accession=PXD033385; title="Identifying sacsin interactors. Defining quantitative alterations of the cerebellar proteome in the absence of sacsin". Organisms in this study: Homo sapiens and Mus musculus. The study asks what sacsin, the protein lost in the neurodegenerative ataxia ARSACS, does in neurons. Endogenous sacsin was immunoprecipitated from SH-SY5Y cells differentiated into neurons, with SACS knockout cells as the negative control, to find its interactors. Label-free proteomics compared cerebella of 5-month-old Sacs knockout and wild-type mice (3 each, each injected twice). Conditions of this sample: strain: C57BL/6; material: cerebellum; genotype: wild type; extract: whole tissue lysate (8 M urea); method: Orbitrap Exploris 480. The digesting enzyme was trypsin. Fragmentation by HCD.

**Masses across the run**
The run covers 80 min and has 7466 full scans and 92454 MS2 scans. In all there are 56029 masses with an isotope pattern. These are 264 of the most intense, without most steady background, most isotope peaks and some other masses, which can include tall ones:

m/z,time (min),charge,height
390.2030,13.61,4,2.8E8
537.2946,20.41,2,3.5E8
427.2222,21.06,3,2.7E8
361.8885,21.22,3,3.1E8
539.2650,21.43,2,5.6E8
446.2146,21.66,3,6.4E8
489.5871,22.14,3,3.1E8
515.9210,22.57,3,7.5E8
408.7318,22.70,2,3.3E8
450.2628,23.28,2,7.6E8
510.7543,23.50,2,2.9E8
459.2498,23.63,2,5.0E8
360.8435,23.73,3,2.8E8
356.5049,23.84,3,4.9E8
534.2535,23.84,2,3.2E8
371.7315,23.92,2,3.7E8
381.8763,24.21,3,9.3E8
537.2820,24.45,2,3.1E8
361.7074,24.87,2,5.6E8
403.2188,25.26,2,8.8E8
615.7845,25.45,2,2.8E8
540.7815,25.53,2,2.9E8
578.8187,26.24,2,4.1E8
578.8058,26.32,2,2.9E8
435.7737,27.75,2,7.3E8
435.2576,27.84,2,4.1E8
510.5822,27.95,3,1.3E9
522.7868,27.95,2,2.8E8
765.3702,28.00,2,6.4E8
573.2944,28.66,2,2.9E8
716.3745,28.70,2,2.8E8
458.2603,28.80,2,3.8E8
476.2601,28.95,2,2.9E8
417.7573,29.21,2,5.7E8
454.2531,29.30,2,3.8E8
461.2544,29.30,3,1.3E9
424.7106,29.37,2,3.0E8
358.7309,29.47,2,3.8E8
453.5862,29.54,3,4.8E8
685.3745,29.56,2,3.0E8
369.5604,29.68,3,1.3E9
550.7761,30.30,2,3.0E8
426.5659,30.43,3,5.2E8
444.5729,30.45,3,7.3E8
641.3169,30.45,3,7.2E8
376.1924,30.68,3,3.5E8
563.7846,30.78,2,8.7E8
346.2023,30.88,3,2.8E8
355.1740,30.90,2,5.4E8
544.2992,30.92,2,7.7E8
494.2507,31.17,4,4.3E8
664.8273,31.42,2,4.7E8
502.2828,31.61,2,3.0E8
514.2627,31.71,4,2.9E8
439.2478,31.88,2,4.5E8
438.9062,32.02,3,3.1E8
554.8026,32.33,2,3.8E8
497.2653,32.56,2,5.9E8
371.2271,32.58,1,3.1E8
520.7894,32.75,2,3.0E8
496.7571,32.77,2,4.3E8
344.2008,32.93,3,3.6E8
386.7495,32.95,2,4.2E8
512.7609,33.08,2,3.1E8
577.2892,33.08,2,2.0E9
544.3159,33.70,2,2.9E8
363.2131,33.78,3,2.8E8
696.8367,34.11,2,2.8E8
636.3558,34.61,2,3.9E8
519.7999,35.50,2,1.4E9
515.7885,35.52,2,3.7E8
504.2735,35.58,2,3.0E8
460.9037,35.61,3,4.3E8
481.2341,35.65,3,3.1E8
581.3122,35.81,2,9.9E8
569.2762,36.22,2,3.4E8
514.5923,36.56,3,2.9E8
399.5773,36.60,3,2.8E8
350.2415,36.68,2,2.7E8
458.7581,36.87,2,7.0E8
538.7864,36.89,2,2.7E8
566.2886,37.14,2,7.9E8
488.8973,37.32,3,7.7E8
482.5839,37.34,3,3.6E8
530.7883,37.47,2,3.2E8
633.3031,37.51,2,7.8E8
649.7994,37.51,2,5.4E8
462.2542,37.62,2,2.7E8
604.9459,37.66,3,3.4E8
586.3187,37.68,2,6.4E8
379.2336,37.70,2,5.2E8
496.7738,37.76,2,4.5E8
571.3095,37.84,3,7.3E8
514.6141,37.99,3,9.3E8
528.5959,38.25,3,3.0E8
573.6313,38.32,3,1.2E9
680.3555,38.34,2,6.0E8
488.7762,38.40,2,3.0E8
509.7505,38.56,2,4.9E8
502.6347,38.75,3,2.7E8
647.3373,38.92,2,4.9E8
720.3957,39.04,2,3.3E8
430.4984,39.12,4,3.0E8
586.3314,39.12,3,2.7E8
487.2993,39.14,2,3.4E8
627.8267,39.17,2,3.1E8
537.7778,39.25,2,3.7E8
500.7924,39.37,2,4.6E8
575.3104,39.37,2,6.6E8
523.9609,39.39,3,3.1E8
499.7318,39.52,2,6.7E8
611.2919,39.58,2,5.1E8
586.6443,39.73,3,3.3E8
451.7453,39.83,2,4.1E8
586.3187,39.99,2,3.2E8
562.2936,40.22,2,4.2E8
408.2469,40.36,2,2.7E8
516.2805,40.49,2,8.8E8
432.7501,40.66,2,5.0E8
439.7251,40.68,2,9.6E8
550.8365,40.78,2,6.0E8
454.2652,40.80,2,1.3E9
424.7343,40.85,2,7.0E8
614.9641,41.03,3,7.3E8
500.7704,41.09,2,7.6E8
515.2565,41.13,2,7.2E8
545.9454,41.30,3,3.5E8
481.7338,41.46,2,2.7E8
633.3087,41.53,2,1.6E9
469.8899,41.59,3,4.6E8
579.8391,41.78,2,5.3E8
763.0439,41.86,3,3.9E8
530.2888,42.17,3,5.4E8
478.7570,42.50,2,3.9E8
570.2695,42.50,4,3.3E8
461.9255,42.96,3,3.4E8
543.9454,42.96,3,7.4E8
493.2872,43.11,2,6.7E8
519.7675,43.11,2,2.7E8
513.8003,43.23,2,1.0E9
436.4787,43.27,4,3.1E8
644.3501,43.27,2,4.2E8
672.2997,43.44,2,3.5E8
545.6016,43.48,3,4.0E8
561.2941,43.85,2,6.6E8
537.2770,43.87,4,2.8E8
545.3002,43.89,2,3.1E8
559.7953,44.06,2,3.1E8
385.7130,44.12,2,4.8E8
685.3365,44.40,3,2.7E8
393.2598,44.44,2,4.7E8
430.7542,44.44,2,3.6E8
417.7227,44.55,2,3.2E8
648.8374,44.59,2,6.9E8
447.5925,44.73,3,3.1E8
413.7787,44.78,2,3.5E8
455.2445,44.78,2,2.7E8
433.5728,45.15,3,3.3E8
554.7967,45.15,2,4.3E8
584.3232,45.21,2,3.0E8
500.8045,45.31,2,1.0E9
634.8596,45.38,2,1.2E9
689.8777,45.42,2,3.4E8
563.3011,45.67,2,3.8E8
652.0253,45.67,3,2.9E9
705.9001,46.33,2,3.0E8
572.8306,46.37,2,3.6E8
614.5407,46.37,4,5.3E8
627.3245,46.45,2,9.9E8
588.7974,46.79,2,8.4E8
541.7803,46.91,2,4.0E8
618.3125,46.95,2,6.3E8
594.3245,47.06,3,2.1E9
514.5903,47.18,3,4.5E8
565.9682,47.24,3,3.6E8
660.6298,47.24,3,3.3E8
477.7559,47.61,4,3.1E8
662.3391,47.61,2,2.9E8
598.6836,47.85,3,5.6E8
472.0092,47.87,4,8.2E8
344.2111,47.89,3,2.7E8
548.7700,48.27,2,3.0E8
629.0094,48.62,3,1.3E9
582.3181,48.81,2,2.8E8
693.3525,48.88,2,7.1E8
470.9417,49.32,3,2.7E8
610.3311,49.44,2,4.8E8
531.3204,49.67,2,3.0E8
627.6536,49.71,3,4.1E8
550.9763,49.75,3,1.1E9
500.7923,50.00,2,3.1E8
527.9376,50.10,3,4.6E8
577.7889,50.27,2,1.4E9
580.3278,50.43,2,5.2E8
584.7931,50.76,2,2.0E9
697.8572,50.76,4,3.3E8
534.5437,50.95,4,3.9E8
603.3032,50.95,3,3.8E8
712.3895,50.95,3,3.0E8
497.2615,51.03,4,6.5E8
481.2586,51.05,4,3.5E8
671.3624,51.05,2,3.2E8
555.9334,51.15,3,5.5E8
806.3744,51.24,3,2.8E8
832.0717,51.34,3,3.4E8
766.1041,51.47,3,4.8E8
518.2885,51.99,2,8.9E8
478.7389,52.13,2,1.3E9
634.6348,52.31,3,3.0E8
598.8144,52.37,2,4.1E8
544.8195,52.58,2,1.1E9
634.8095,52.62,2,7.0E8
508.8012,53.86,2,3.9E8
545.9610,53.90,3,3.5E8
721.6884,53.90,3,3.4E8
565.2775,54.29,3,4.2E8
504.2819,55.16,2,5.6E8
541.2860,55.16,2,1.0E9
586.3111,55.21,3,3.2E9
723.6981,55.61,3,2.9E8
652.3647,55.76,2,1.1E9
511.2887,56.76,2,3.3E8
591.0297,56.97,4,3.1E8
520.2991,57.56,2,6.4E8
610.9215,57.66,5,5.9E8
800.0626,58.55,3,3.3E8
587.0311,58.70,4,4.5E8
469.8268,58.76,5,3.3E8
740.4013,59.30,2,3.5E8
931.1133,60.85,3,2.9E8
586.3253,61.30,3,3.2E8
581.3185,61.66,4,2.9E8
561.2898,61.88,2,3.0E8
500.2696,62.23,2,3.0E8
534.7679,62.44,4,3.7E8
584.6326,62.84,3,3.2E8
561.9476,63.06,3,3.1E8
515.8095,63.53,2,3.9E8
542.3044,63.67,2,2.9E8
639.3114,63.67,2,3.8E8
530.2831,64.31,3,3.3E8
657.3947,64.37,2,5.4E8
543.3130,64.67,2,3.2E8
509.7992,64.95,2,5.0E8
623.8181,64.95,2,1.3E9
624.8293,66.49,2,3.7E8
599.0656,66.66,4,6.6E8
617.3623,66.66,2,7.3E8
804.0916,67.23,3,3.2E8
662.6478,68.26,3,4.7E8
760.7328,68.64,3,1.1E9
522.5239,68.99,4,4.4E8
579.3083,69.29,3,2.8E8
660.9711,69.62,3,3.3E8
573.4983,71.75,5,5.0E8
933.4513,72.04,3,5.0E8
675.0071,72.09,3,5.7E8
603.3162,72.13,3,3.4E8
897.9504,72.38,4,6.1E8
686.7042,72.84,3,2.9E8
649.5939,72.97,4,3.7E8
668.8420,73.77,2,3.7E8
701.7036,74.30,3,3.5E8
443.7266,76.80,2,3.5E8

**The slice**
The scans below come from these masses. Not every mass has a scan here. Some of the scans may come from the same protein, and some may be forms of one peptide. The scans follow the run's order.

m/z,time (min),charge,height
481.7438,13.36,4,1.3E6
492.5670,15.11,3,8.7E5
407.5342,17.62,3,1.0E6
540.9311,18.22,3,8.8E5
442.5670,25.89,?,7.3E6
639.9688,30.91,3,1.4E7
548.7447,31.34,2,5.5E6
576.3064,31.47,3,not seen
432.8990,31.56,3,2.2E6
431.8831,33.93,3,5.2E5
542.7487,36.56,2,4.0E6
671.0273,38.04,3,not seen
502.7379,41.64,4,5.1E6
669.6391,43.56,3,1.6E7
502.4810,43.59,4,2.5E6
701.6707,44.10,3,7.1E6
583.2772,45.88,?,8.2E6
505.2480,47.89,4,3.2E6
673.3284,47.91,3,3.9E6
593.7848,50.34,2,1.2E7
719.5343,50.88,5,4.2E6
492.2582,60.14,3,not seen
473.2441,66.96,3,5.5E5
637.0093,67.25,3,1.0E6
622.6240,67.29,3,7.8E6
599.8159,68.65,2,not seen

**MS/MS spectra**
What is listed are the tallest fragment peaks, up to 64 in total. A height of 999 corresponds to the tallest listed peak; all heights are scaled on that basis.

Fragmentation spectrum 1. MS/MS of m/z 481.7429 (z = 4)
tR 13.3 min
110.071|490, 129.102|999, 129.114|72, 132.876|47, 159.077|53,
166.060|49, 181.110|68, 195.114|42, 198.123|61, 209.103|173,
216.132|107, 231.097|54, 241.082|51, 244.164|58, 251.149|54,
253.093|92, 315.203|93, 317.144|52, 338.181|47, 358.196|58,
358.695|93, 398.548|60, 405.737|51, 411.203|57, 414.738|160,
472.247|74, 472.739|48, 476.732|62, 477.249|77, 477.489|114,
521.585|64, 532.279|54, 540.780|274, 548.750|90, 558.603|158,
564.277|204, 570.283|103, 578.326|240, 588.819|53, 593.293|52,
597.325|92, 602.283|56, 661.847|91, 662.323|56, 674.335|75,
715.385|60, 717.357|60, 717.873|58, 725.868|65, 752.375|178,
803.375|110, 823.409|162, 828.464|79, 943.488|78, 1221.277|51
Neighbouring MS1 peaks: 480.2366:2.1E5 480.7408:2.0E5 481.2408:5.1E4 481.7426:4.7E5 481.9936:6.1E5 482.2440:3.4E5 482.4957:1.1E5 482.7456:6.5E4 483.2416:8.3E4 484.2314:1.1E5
Candidate: SKEEQELHDIHSTRSK
Assignment confidence: 0.99
Source protein: Neuronal membrane glycoprotein M6-a (Gpm6a, P35802)
Explained peaks:
y5	578.326
y6	715.385
y6^2	358.196
y7	828.464
y7^2	414.738
y8	943.488
y8^2	472.247
y9^2	540.780
y10^2	597.325
y10^3	398.548
y11^2	661.847
y12^2	725.868
y14^3	570.283
b2	216.132
b5	602.283
b9^2	548.750
b14^3	564.277
b15^3	593.293
y1-H2O	129.102
y7-H2O^2	405.737
y10-NH3^2	588.819
y12-NH3^2	717.357
b2-H2O	198.123
prec-H2O^4	477.249
prec-NH3^4	477.489
internal-LH	251.149
internal-HD	253.093
internal-IHS	338.181
Imm-H	110.071
Imm-R	129.114

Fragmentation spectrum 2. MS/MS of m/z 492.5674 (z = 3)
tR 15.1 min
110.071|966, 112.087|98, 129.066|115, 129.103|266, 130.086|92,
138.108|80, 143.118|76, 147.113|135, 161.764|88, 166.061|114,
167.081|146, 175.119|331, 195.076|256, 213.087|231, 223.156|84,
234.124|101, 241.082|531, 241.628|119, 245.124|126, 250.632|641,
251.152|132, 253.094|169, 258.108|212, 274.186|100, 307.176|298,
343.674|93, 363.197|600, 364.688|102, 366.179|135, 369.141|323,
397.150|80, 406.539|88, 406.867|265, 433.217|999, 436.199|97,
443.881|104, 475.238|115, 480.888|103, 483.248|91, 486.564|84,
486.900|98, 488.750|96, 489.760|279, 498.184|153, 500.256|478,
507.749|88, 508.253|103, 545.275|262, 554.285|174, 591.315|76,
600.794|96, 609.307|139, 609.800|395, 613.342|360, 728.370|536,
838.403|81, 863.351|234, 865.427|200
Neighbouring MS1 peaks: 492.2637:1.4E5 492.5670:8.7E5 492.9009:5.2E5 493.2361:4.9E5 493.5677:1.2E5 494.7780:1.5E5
Candidate: [Glu->pyro-Glu]-EEQELHDIHSTR
Assignment confidence: 0.65
Runners-up: other (confidence 0.35)
Source protein: Neuronal membrane glycoprotein M6-a (Gpm6a, P35802), if the peptide is right
Explained peaks:
y1	175.119
y3	363.197
y4	500.256
y4^2	250.632
y5	613.342
y5^2	307.176
y6	728.370
y6^2	364.688
y7	865.427
y7^2	433.217
y8^2	489.760
y9^2	554.285
b2	241.082
b3	369.141
b4	498.184
b7	863.351
y4-H2O^2	241.628
y9-H2O^2	545.275
y10-H2O^2	609.307
y10-NH3^2	609.800
a2	213.087
prec-H2O^3	486.564
internal-LH-CO	223.156
internal-LH	251.152
internal-HD	253.094
internal-EQ	258.108
internal-LHD	366.179
internal-QELH	508.253
Imm-H	110.071
Imm-R-NH3	112.087
prec-H2O^3+i	486.900

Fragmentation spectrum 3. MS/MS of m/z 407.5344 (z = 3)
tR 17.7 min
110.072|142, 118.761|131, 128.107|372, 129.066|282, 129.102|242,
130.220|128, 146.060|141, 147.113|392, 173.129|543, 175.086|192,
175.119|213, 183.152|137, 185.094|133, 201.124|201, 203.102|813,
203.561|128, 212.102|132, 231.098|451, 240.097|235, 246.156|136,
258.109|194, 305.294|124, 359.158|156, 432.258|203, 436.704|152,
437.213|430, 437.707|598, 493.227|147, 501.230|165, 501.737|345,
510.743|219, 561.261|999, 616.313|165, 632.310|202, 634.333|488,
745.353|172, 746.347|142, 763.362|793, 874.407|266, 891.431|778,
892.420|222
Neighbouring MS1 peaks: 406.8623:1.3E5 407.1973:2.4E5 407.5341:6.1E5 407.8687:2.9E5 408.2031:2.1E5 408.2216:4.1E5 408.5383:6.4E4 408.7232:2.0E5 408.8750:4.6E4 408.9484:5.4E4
Candidate: VTEQEW[Oxidation]REK
Assignment confidence: 0.90
Source protein: Clathrin light chain B (Cltb, Q6IRU5)
Explained peaks:
y1	147.113
y3	432.258
y4	634.333
y6	891.431
y7^2	510.743
y8^2	561.261
b2	201.124
y1-H2O	129.102
y4-H2O	616.313
y5-NH3	746.347
y6-NH3	874.407
y6-H2O^2	437.213
y6-NH3^2	437.707
y7-H2O^2	501.737
a2	173.129
internal-TE-CO	203.102
internal-TE	231.098
internal-EQ-H2O	240.097
internal-EQ	258.109
internal-TEQ	359.158

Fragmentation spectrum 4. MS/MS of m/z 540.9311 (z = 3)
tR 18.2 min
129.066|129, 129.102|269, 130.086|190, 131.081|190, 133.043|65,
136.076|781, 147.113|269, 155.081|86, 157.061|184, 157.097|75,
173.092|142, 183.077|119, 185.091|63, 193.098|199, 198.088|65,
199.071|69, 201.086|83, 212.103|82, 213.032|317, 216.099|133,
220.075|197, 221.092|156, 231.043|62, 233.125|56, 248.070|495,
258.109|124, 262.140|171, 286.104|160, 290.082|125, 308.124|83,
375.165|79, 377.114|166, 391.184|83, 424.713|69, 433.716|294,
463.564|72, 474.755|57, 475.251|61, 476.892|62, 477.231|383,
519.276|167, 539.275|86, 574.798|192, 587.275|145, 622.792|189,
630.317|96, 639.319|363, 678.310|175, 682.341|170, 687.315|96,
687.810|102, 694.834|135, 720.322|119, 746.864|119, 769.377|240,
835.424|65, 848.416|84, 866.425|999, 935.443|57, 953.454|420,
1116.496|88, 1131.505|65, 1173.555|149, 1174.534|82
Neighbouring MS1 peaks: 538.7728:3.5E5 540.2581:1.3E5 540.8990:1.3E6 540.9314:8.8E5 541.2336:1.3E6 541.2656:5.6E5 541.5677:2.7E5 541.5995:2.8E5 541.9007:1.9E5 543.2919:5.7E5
Candidate: GASQEAELTSRGDTAK
Assignment confidence: 0.99
Source protein: Multiple PDZ domain protein (Mpdz, Q8VBX6)
Explained peaks:
y1	147.113
y8	835.424
y9^2	474.755
y10^2	539.275
y11^2	574.798
y12^2	639.319
y14^2	746.864
b2	129.066
b3	216.099
y1-H2O	129.102
y1-NH3	130.086
y6-NH3	630.317
y13-NH3^2	694.834
b3-H2O	198.088
Apparently also in the isolation window: SC[Carbamidomethyl]EAGYSPSYKEDK/3 at m/z 540.90, with b2 248.070, y2 262.140, b3 377.114, y3 391.184, y4 519.276, y5 682.341, y6 769.377, y7 866.425, y8 953.454

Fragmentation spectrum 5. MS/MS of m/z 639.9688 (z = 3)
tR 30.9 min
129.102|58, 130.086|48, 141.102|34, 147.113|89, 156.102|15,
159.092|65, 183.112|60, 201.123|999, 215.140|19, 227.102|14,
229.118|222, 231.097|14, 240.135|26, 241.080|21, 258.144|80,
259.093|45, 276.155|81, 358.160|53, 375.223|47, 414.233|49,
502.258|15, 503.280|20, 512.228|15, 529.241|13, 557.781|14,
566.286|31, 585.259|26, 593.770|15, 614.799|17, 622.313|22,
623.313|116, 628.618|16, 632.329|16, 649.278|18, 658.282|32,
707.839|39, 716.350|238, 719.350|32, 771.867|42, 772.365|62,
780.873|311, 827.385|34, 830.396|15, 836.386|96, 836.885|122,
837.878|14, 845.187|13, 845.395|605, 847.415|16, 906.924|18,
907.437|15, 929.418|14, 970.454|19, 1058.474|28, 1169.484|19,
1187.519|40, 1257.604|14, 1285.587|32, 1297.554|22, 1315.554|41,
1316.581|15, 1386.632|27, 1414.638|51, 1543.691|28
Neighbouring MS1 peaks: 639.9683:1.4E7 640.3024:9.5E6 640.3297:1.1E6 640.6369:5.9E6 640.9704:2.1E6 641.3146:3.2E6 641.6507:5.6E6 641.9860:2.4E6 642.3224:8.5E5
Candidate: DLEEWNQRQSEQVEK
Assignment confidence: 0.99
Source protein: Clathrin light chain B (Cltb, Q6IRU5)
Explained peaks:
y1	147.113
y2	276.155
y3	375.223
y4	503.280
y5	632.329
y6	719.350
y7	847.415
y8^2	502.258
y9^2	566.286
y10^2	623.313
y11^2	716.350
y12^2	780.873
y13^2	845.395
b2	229.118
b3	358.160
b12	1543.691
y1-H2O	129.102
y1-NH3	130.086
y2-H2O	258.144
y7-NH3	830.396
y9-NH3^2	557.781
y10-NH3^2	614.799
y11-NH3^2	707.839
y12-H2O^2	771.867
y12-NH3^2	772.365
y13-H2O^2	836.386
y13-NH3^2	836.885
a2	201.123
internal-EE-CO	231.097
internal-EE-H2O	241.080
internal-EE	259.093
Imm-W	159.092

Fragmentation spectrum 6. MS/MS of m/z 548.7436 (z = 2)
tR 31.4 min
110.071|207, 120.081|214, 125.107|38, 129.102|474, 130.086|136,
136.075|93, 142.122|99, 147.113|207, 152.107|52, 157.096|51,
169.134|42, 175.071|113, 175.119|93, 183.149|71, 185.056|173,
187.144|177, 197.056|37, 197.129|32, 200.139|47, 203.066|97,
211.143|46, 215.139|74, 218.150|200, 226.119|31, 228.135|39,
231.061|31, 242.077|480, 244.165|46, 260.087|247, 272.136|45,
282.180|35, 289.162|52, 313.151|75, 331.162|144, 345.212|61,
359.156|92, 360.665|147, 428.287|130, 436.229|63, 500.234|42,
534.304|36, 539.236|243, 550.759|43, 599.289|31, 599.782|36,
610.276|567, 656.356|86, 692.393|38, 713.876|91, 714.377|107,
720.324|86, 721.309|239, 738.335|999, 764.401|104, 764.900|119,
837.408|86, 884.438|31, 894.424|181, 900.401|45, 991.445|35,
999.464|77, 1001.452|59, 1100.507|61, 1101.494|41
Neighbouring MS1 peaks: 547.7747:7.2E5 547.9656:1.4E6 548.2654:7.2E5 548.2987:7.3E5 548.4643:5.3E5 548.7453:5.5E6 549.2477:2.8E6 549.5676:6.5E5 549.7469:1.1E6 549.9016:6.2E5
Candidate: DSGVQACFNR
Assignment confidence: 0.99
Source protein: Guanine nucleotide-binding protein G(i) subunit alpha-1 (Gnai1, B2RSH2)
Explained peaks:
y1	175.119
y2	289.162
y3	436.229
y4	539.236
y5	610.276
y6	738.335
y7	837.408
y8	894.424
b2	203.066
b3	260.087
b4	359.156
y2-NH3	272.136
y6-NH3	721.309
b2-H2O	185.056
b3-H2O	242.077
a2	175.071
a4	331.162
internal-GV-CO	129.102
internal-GV	157.096
internal-VQ-CO	200.139
internal-VQ	228.135
Imm-F	120.081

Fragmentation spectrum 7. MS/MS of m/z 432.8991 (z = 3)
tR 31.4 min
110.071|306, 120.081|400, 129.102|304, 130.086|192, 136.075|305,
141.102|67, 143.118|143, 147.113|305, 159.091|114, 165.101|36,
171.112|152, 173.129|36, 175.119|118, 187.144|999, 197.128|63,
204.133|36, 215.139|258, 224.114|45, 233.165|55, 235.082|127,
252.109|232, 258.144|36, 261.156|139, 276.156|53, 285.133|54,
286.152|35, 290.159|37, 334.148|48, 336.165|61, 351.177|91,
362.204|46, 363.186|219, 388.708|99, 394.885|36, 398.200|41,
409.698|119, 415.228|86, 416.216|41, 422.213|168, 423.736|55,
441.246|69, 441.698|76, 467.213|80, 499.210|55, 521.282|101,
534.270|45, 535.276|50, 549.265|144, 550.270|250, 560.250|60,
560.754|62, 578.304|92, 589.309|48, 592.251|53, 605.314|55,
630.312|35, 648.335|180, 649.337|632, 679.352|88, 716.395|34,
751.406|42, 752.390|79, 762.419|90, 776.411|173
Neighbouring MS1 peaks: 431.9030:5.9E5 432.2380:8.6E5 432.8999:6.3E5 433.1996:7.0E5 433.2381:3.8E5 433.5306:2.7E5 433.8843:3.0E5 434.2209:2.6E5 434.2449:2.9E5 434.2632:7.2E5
Candidate: NHVAVPTHFFK
Assignment confidence: 0.99
Source protein: Endonuclease G, mitochondrial (Endog, O08600)
Explained peaks:
y1	147.113
y3	441.246
y4	578.304
y5	679.352
y6	776.411
y6^2	388.708
y10^3	394.885
b2	252.109
b3	351.177
b4	422.213
b5	521.282
y1-H2O	129.102
y1-NH3	130.086
b2-NH3	235.082
b3-NH3	334.148
a2	224.114
internal-PTH	336.165
Imm-H	110.071
Imm-F	120.081

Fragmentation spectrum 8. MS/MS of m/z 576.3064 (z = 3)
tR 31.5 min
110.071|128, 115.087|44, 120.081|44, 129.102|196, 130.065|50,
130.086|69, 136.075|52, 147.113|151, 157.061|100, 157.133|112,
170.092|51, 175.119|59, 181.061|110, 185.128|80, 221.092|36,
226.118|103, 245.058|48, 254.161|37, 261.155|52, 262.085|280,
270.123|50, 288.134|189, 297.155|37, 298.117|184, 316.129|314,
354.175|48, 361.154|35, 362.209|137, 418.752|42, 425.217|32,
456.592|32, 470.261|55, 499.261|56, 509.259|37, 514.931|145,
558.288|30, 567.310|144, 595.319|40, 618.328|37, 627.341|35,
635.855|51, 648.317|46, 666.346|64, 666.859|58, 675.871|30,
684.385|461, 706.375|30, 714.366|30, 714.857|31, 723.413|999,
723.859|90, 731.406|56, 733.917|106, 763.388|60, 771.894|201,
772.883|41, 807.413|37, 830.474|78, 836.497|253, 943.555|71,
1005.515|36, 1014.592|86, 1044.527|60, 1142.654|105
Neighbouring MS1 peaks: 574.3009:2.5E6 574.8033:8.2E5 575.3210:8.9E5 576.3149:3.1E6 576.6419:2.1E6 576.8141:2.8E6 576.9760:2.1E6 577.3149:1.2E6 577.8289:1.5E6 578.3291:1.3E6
Candidate: IAPNGRPFFIDHNTK
Assignment confidence: 0.90
Source protein: E3 ubiquitin-protein ligase NEDD4-like (Nedd4l, Q8CFI0)
Explained peaks:
y1	147.113
y4	499.261
y11^2	666.346
y13^2	771.894
y13^3	514.931
y14^2	807.413
b2	185.128
y1-H2O	129.102
y1-NH3	130.086
y12-H2O^2	714.366
y12-NH3^2	714.857
a2	157.133
Imm-H	110.071
Imm-F	120.081
Apparently also in the isolation window: EWIPRPPEK/2 at m/z 576.31, with b2 316.129, y4 470.261, y6 723.413, y7 836.497, b8 1005.515

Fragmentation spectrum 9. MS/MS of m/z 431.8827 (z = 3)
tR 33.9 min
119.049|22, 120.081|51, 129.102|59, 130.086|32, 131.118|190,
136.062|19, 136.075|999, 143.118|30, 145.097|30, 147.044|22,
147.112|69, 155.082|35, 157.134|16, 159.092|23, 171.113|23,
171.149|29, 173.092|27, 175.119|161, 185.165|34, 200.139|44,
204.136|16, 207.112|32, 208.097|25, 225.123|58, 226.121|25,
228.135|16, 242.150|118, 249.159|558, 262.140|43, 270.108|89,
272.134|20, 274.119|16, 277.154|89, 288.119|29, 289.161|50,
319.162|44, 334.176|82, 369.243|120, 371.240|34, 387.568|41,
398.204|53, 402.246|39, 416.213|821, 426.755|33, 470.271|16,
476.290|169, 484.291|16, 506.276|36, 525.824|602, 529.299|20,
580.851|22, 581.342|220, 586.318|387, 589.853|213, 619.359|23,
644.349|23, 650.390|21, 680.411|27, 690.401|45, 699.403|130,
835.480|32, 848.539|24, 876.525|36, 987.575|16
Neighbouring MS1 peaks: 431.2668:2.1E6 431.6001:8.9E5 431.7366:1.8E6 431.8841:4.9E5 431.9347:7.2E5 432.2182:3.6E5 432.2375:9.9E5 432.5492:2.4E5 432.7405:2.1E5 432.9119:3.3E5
Candidate: not identified
Part of the spectrum fits: YLGIPGDK/2 at m/z 431.74, with y1 147.112, y2 262.140, b2 277.154, y3 319.162, b3 334.176, y4 416.213, y5 529.299, y6 586.318, y7 699.403

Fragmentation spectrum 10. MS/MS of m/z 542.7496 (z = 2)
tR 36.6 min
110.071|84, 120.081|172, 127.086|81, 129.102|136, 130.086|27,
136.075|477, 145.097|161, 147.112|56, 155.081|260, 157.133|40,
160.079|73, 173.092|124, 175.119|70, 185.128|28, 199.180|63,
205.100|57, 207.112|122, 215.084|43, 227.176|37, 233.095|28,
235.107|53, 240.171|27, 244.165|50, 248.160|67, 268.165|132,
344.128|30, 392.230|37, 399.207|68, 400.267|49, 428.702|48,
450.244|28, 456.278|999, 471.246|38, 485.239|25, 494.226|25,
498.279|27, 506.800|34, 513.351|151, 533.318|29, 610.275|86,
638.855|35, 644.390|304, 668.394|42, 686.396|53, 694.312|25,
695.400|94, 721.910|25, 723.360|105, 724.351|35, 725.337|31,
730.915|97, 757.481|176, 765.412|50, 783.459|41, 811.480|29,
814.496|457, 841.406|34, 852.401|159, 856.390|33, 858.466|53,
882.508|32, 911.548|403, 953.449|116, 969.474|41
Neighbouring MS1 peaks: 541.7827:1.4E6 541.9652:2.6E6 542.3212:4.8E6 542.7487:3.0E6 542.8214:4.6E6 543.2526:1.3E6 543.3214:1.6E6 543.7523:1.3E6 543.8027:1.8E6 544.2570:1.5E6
Candidate: MTELC[Carbamidomethyl]FQR
Assignment confidence: 0.90
Source protein: Mitochondrial import inner membrane translocase subunit Tim10 B (Timm10b, Q9WV96)
Explained peaks:
y1	175.119
y3	450.244
y4	610.275
y5	723.360
y6	852.401
y7	953.449
b2	233.095
b2-H2O	215.084
b3-H2O	344.128
a2	205.100
Imm-F	120.081

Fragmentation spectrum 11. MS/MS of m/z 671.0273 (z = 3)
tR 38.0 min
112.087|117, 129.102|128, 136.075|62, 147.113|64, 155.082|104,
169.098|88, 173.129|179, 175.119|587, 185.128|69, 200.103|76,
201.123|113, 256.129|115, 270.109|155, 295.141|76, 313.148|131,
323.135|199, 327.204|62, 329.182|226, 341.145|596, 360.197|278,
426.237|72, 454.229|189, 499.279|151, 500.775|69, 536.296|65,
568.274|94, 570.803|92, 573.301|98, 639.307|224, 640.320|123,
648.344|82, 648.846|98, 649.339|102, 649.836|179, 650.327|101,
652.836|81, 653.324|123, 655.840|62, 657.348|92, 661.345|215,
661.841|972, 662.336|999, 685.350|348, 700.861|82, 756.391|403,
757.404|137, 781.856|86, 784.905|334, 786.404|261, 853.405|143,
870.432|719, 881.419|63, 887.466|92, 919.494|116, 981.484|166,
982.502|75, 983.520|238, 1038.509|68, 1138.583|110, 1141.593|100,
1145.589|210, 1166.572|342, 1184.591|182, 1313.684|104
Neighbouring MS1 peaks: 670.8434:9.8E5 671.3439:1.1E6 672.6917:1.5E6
Candidate: SLQLPASPAPEPSTRPAYK selected as M+1
Assignment confidence: 0.90
Explained peaks:
y1	147.113
y8	919.494
y10	1145.589
y10^2	573.301
y12	1313.684
y12^2	657.348
y13^2	700.861
y15^2	784.905
b2	201.123
b3	329.182
y1-H2O	129.102
y12-H2O^2	648.344
a2	173.129
Imm-R-NH3	112.087
Imm-Y	136.075
y12-H2O^2+i	648.846

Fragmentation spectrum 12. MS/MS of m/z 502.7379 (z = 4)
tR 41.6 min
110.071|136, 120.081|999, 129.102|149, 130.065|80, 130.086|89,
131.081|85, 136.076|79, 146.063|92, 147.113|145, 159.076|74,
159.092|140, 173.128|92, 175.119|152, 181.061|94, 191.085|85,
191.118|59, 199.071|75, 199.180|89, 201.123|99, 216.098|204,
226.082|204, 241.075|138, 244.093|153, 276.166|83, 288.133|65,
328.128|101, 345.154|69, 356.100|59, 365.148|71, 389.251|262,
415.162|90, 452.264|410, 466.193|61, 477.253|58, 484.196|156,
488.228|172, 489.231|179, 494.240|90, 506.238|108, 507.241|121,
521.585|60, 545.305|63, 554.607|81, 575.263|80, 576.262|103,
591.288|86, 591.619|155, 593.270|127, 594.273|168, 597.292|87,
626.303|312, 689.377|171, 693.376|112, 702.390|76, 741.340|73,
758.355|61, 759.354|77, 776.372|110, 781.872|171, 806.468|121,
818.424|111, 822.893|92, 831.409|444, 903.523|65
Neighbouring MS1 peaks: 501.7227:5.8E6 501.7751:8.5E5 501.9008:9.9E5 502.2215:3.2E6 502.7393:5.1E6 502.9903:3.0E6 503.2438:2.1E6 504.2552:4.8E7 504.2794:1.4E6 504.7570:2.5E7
Candidate: MSQVMREWEEAERQAK
Assignment confidence: 0.90
Source protein: Amyloid-beta precursor protein (App, P12023)
Explained peaks:
y1	147.113
y6	702.390
y12^2	781.872
y12^3	521.585
y13^2	831.409
y13^3	554.607
y14^3	597.292
y15^3	626.303
y1-H2O	129.102
y1-NH3	130.086
y2-NH3	201.123
y13-NH3^2	822.893
a2	191.085
Imm-W	159.092

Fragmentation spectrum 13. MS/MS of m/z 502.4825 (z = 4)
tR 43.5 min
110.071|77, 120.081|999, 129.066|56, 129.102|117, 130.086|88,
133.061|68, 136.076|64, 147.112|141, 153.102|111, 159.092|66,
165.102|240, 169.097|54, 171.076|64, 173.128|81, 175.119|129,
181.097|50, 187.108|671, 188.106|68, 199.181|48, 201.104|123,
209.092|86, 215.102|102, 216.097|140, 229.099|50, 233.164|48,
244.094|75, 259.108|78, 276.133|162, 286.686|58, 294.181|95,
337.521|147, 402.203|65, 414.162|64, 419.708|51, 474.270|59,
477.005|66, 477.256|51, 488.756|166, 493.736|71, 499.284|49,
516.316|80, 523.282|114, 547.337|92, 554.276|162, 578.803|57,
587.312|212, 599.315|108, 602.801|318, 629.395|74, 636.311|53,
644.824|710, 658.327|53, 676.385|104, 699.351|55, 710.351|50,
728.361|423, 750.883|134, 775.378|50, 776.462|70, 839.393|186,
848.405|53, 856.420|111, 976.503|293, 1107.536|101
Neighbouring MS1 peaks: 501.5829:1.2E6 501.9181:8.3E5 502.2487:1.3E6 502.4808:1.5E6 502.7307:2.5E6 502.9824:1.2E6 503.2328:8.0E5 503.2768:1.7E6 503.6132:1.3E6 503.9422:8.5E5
Candidate: NTSEQDQPMGGWEMIRK
Assignment confidence: 0.90
Source protein: Lamin-B1 (Lmnb1, P14733)
Explained peaks:
y1	147.112
y4	547.337
y5	676.385
y8	976.503
y8^2	488.756
y9	1107.536
y9^2	554.276
y10^2	602.801
y10^3	402.203
b2	216.097
y1-H2O	129.102
y1-NH3	130.086
b4-H2O	414.162
a2	188.106
Imm-W	159.092

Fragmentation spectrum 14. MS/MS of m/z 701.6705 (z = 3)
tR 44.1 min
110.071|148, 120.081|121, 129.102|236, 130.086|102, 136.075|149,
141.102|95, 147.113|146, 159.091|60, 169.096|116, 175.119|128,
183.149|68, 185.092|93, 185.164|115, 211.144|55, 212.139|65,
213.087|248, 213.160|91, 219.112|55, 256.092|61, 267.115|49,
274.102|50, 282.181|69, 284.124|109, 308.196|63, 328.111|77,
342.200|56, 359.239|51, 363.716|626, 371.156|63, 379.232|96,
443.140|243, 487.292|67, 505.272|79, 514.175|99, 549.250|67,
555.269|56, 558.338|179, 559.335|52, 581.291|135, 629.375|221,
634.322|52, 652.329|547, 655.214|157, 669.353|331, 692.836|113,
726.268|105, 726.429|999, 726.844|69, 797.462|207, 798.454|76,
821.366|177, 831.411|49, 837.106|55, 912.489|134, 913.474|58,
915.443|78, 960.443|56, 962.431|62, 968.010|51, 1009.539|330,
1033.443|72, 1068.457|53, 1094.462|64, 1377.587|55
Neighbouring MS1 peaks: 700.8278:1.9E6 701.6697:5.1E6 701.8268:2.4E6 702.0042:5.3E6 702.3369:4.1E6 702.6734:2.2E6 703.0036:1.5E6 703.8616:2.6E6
Candidate: ASDPPLAPDDDPDAPAAQLAR
Assignment confidence: 0.99
Source protein: ProSAAS (Pcsk1n, Q9QXV0)
Explained peaks:
y1	175.119
y3	359.239
y4	487.292
y5	558.338
y6	629.375
y7	726.429
y7^2	363.716
y8	797.462
y9	912.489
y10	1009.539
y10^2	505.272
y18^2	915.443
b3	274.102
b4	371.156
b6	581.291
b7	652.329
b11	1094.462
b14	1377.587
b3-H2O	256.092
b7-H2O	634.322
internal-AP-CO	141.102
internal-AP	169.096
internal-PL-CO	183.149
internal-DP-CO	185.092
internal-PL	211.144
internal-DP	213.087
internal-PLA	282.181
internal-APD	284.124
internal-PPL	308.196
internal-PDD	328.111
internal-PPLA	379.232
internal-PDDD	443.140

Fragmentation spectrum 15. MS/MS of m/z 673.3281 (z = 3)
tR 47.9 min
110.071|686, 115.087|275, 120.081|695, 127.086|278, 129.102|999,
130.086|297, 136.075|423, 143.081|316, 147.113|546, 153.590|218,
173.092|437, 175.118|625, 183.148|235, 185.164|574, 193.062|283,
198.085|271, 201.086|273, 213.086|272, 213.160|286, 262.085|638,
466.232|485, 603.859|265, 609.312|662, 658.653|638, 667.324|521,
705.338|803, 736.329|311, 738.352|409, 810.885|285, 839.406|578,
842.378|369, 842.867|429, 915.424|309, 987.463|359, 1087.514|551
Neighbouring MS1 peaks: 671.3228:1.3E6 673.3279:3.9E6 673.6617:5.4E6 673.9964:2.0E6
Candidate: RRSETTAETFTEWTFR
Assignment confidence: 0.90
Source protein: Sodium channel regulatory subunit beta-1 (Scn1b, P97952)
Explained peaks:
y1	175.118
y4	609.312
y5	738.352
y6	839.406
y8	1087.514
b8^2	466.232
b12^2	705.338
prec-H2O^3	667.324
Imm-F	120.081

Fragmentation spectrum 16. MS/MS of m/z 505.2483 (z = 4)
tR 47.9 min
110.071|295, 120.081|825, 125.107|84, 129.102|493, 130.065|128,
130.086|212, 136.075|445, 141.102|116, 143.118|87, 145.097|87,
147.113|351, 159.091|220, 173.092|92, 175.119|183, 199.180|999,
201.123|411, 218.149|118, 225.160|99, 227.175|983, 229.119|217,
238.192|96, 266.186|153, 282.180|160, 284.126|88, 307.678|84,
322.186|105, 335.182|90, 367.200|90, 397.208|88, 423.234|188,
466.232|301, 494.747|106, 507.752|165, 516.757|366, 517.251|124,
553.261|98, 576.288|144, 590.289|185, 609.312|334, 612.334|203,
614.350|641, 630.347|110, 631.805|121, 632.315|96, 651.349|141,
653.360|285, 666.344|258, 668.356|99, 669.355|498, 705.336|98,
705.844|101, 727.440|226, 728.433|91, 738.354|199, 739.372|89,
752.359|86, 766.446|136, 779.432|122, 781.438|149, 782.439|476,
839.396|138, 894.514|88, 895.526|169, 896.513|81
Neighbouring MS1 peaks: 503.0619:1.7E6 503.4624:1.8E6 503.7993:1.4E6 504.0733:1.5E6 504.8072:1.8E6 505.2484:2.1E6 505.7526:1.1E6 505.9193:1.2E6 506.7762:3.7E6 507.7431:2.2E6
The same neutral mass as scan 15, at another charge and at about the same time. Recurring here: scan 15's b8^2, b12^2, y1, y4, y5 and y6.
Candidate: RRSETTAETFTEWTFR
Assignment confidence: 0.99
Source protein: Sodium channel regulatory subunit beta-1 (Scn1b, P97952)
Explained peaks:
y1	175.119
y2	322.186
y3	423.234
y4	609.312
y5	738.354
y6	839.396
b8^2	466.232
b9^2	516.757
b10^2	590.289
b12^2	705.336
b9-H2O^2	507.752
b11-H2O^2	631.805
Imm-F	120.081
Imm-W	159.091
Apparently also in the isolation window: DLILADYGK/2 at m/z 504.27, with y1 147.113, b2 229.119, y3 367.200, y5 553.261, y6 666.344, y7 779.432

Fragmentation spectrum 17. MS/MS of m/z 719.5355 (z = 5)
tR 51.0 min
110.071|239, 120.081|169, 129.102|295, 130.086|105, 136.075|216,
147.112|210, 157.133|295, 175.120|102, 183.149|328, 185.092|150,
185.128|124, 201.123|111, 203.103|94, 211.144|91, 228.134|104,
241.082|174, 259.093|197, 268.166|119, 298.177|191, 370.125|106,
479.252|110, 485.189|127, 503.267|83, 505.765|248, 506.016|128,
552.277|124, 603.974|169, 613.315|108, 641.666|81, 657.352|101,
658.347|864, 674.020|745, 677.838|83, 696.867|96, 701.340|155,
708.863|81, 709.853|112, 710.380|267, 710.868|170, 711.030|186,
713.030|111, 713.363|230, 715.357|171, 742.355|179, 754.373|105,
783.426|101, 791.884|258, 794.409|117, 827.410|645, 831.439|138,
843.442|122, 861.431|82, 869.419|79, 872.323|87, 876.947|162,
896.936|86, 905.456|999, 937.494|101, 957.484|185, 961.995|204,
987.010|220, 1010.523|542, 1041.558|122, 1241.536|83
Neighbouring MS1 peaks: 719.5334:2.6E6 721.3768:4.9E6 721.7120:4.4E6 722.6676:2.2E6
Candidate: TTIPEEEEEEEEEPIGVAVEEERFHQQGAPR
Assignment confidence: 0.90
Source protein: Lamin-B1 (Lmnb1, P14733)
Explained peaks:
y1	175.120
y10^2	613.315
y11^2	677.838
y12^2	742.355
y13^2	791.884
y14^2	827.410
y15^2	876.947
y16^2	905.456
y16^3	603.974
y17^2	961.995
y17^3	641.666
y18^2	1010.523
y18^3	674.020
b2	203.103
y16-NH3^2	896.936
b2-H2O	185.092
b3-H2O	298.177
internal-IP-CO	183.149
internal-IP	211.144
internal-GVA	228.134
internal-EE-H2O	241.082
internal-EE	259.093
internal-PIG	268.166
internal-PEEE	485.189
Imm-H	110.071
Imm-F	120.081

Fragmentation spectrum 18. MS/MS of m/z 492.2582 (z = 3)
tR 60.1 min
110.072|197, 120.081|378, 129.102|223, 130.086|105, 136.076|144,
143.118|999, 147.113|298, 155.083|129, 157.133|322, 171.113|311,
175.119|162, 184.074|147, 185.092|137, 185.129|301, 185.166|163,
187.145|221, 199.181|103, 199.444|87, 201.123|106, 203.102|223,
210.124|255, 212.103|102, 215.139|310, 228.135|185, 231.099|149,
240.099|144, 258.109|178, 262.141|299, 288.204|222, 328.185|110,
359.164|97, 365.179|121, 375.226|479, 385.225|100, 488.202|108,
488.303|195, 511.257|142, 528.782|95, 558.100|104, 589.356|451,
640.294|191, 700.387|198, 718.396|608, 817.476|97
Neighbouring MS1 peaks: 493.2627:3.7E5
Candidate: GLTEQEVETILDK
Assignment confidence: 0.99
Source protein: Cullin-3 (Cul3, Q9JLV5)
Explained peaks:
y1	147.113
y2	262.141
y3	375.226
y4	488.303
y5	589.356
y6	718.396
y7	817.476
b2	171.113
y1-H2O	129.102
y1-NH3	130.086
y6-H2O	700.387
y9-H2O^2	528.782
b5-H2O	511.257
b6-H2O	640.294
a2	143.118
internal-LT-CO	187.145
internal-TE-CO	203.102
internal-LT	215.139
internal-TE	231.099
internal-EQ-H2O	240.099
internal-EQ	258.109
internal-TEQE	488.202

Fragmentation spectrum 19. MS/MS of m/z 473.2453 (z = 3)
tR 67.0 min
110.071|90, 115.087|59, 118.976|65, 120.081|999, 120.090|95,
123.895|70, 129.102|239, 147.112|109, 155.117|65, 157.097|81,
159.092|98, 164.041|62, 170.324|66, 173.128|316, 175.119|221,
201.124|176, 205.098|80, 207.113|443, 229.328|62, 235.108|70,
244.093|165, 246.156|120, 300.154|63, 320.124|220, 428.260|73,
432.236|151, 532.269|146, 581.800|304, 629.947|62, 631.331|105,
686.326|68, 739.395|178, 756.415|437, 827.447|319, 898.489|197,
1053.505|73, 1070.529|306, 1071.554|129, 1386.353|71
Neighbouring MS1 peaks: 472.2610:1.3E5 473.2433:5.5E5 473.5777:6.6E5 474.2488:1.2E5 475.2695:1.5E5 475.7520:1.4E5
Candidate: LSFGDAAQT[Dehydrated]LWAR
Assignment confidence: 0.85
Runners-up: other (confidence 0.15)
Source protein: Disco-interacting protein 2 homolog B (Dip2b, Q3UH60)
Explained peaks:
y1	175.119
y2	246.156
y3	432.236
y6	756.415
y7	827.447
y8	898.489
y10	1070.529
b2	201.124
y6-NH3	739.395
y10-NH3	1053.505
a2	173.128
internal-FG	205.098
internal-SF-CO	207.113
internal-SF	235.108
internal-GDA	244.093
internal-FGD	320.124
Imm-F	120.081
Imm-W	159.092

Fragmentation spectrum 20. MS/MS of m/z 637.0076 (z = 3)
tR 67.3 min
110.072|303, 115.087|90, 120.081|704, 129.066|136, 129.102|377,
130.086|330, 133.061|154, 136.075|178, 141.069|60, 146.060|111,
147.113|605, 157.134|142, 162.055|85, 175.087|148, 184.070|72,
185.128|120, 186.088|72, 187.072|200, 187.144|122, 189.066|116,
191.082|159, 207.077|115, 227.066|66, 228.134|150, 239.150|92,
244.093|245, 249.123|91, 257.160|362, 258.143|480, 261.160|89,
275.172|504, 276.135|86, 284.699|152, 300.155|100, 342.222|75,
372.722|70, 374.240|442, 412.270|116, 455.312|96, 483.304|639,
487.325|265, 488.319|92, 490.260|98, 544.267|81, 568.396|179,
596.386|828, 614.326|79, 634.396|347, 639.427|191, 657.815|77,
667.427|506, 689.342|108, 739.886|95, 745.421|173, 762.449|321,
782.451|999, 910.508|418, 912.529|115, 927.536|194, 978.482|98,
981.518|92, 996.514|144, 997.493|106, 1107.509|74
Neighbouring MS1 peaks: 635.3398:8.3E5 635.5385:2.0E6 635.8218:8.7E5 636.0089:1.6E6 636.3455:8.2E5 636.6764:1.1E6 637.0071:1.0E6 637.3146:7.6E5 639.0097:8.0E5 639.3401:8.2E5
Candidate: not identified

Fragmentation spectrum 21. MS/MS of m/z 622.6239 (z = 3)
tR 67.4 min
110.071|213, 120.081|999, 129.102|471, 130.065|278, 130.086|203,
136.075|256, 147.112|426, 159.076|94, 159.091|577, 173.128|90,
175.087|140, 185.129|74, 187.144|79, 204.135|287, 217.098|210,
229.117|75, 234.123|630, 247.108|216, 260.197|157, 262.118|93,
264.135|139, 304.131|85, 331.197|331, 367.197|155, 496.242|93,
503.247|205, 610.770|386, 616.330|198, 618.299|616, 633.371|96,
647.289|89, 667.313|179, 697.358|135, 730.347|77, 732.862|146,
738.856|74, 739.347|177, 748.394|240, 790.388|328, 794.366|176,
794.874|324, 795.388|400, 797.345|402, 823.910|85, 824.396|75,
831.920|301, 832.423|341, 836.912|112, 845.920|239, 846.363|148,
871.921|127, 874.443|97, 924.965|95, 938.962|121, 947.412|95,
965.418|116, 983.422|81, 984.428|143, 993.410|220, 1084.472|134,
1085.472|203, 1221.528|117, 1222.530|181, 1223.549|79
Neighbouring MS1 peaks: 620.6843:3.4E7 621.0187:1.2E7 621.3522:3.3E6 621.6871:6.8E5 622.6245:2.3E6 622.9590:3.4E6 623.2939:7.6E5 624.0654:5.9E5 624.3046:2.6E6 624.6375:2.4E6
Candidate: NFQALAHTWWDEYGK
Assignment confidence: 0.99
Source protein: Ubiquinone biosynthesis O-methyltransferase, mitochondrial (Coq3, Q8BMS4)
Explained peaks:
y1	147.112
y2	204.135
y3	367.197
y4	496.242
y6	797.345
y7	983.422
y8	1084.472
y9	1221.528
b2	262.118
y1-H2O	129.102
y1-NH3	130.086
y7-H2O	965.418
y13-NH3^2	794.366
a2	234.123
Imm-H	110.071
Imm-F	120.081
Imm-Y	136.075
Imm-W	159.091
y13-NH3^2+i	794.874

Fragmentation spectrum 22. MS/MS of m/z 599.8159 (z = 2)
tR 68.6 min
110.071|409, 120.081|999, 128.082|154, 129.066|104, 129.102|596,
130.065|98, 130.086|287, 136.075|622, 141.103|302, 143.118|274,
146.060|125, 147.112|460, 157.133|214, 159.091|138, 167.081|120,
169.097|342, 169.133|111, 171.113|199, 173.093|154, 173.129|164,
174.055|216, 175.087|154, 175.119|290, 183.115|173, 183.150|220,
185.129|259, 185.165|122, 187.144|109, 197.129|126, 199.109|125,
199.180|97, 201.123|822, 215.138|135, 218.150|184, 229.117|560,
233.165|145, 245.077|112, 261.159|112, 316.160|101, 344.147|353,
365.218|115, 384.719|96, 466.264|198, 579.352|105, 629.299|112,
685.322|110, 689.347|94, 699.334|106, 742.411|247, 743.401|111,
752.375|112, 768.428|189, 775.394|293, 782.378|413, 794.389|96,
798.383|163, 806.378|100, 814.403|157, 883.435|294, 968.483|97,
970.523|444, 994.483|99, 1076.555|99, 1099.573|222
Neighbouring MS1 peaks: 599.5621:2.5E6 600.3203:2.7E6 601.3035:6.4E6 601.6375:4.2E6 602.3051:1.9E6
Candidate: VEAMLHTLER
Assignment confidence: 0.30
Runners-up: other (confidence 0.70)
Source protein: Metabotropic glutamate receptor 5 (Grm5, Q3UVX5), if the peptide is right
Explained peaks:
y1	175.119
y6	768.428
y6^2	384.719
y8	970.523
y9	1099.573
b2	229.117
b7	782.378
a2	201.123
Imm-H	110.071

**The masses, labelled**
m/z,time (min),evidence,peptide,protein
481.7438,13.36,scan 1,SKEEQELHDIHSTRSK,Gpm6a
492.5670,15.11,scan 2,[Glu->pyro-Glu]-EEQELHDIHSTR (uncertain),"Gpm6a, if the peptide is right"
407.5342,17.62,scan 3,VTEQEW[Oxidation]REK,Cltb
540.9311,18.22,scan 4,GASQEAELTSRGDTAK,Mpdz
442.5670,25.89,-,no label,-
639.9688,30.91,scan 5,DLEEWNQRQSEQVEK,Cltb
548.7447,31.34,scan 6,DSGVQACFNR,Gnai1
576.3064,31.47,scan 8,IAPNGRPFFIDHNTK,Nedd4l
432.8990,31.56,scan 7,NHVAVPTHFFK,Endog
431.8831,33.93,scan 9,no label,-
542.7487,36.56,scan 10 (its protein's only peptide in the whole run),MTELC[Carbamidomethyl]FQR,Timm10b (rests on one peptide)
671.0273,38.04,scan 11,SLQLPASPAPEPSTRPAYK selected as M+1,-
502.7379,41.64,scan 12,MSQVMREWEEAERQAK,App
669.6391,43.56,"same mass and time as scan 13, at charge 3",NTSEQDQPMGGWEMIRK,Lmnb1
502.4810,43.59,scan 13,NTSEQDQPMGGWEMIRK,Lmnb1
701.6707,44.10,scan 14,ASDPPLAPDDDPDAPAAQLAR,Pcsk1n
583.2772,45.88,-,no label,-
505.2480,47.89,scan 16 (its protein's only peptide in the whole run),RRSETTAETFTEWTFR,Scn1b (rests on one peptide)
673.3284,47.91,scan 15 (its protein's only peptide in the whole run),RRSETTAETFTEWTFR,Scn1b (rests on one peptide)
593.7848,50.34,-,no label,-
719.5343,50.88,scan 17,TTIPEEEEEEEEEPIGVAVEEERFHQQGAPR,Lmnb1
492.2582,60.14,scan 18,GLTEQEVETILDK,Cul3
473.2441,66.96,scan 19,LSFGDAAQT[Dehydrated]LWAR,Dip2b
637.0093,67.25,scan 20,no label,-
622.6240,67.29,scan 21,NFQALAHTWWDEYGK,Coq3
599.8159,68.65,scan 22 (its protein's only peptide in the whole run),VEAMLHTLER (only a guess),"Grm5, if the peptide is right (rests on one peptide)"

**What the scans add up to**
- Scans 3 and 5: 2 peptides of Clathrin light chain B (Cltb, Q6IRU5). These scans cover residues 123-131 and 135-149 of its 229 residues.
- Scans 13 and 17: 2 peptides of Lamin-B1 (Lmnb1, P14733). These scans cover residues 459-475 and 549-579 of its 588 residues.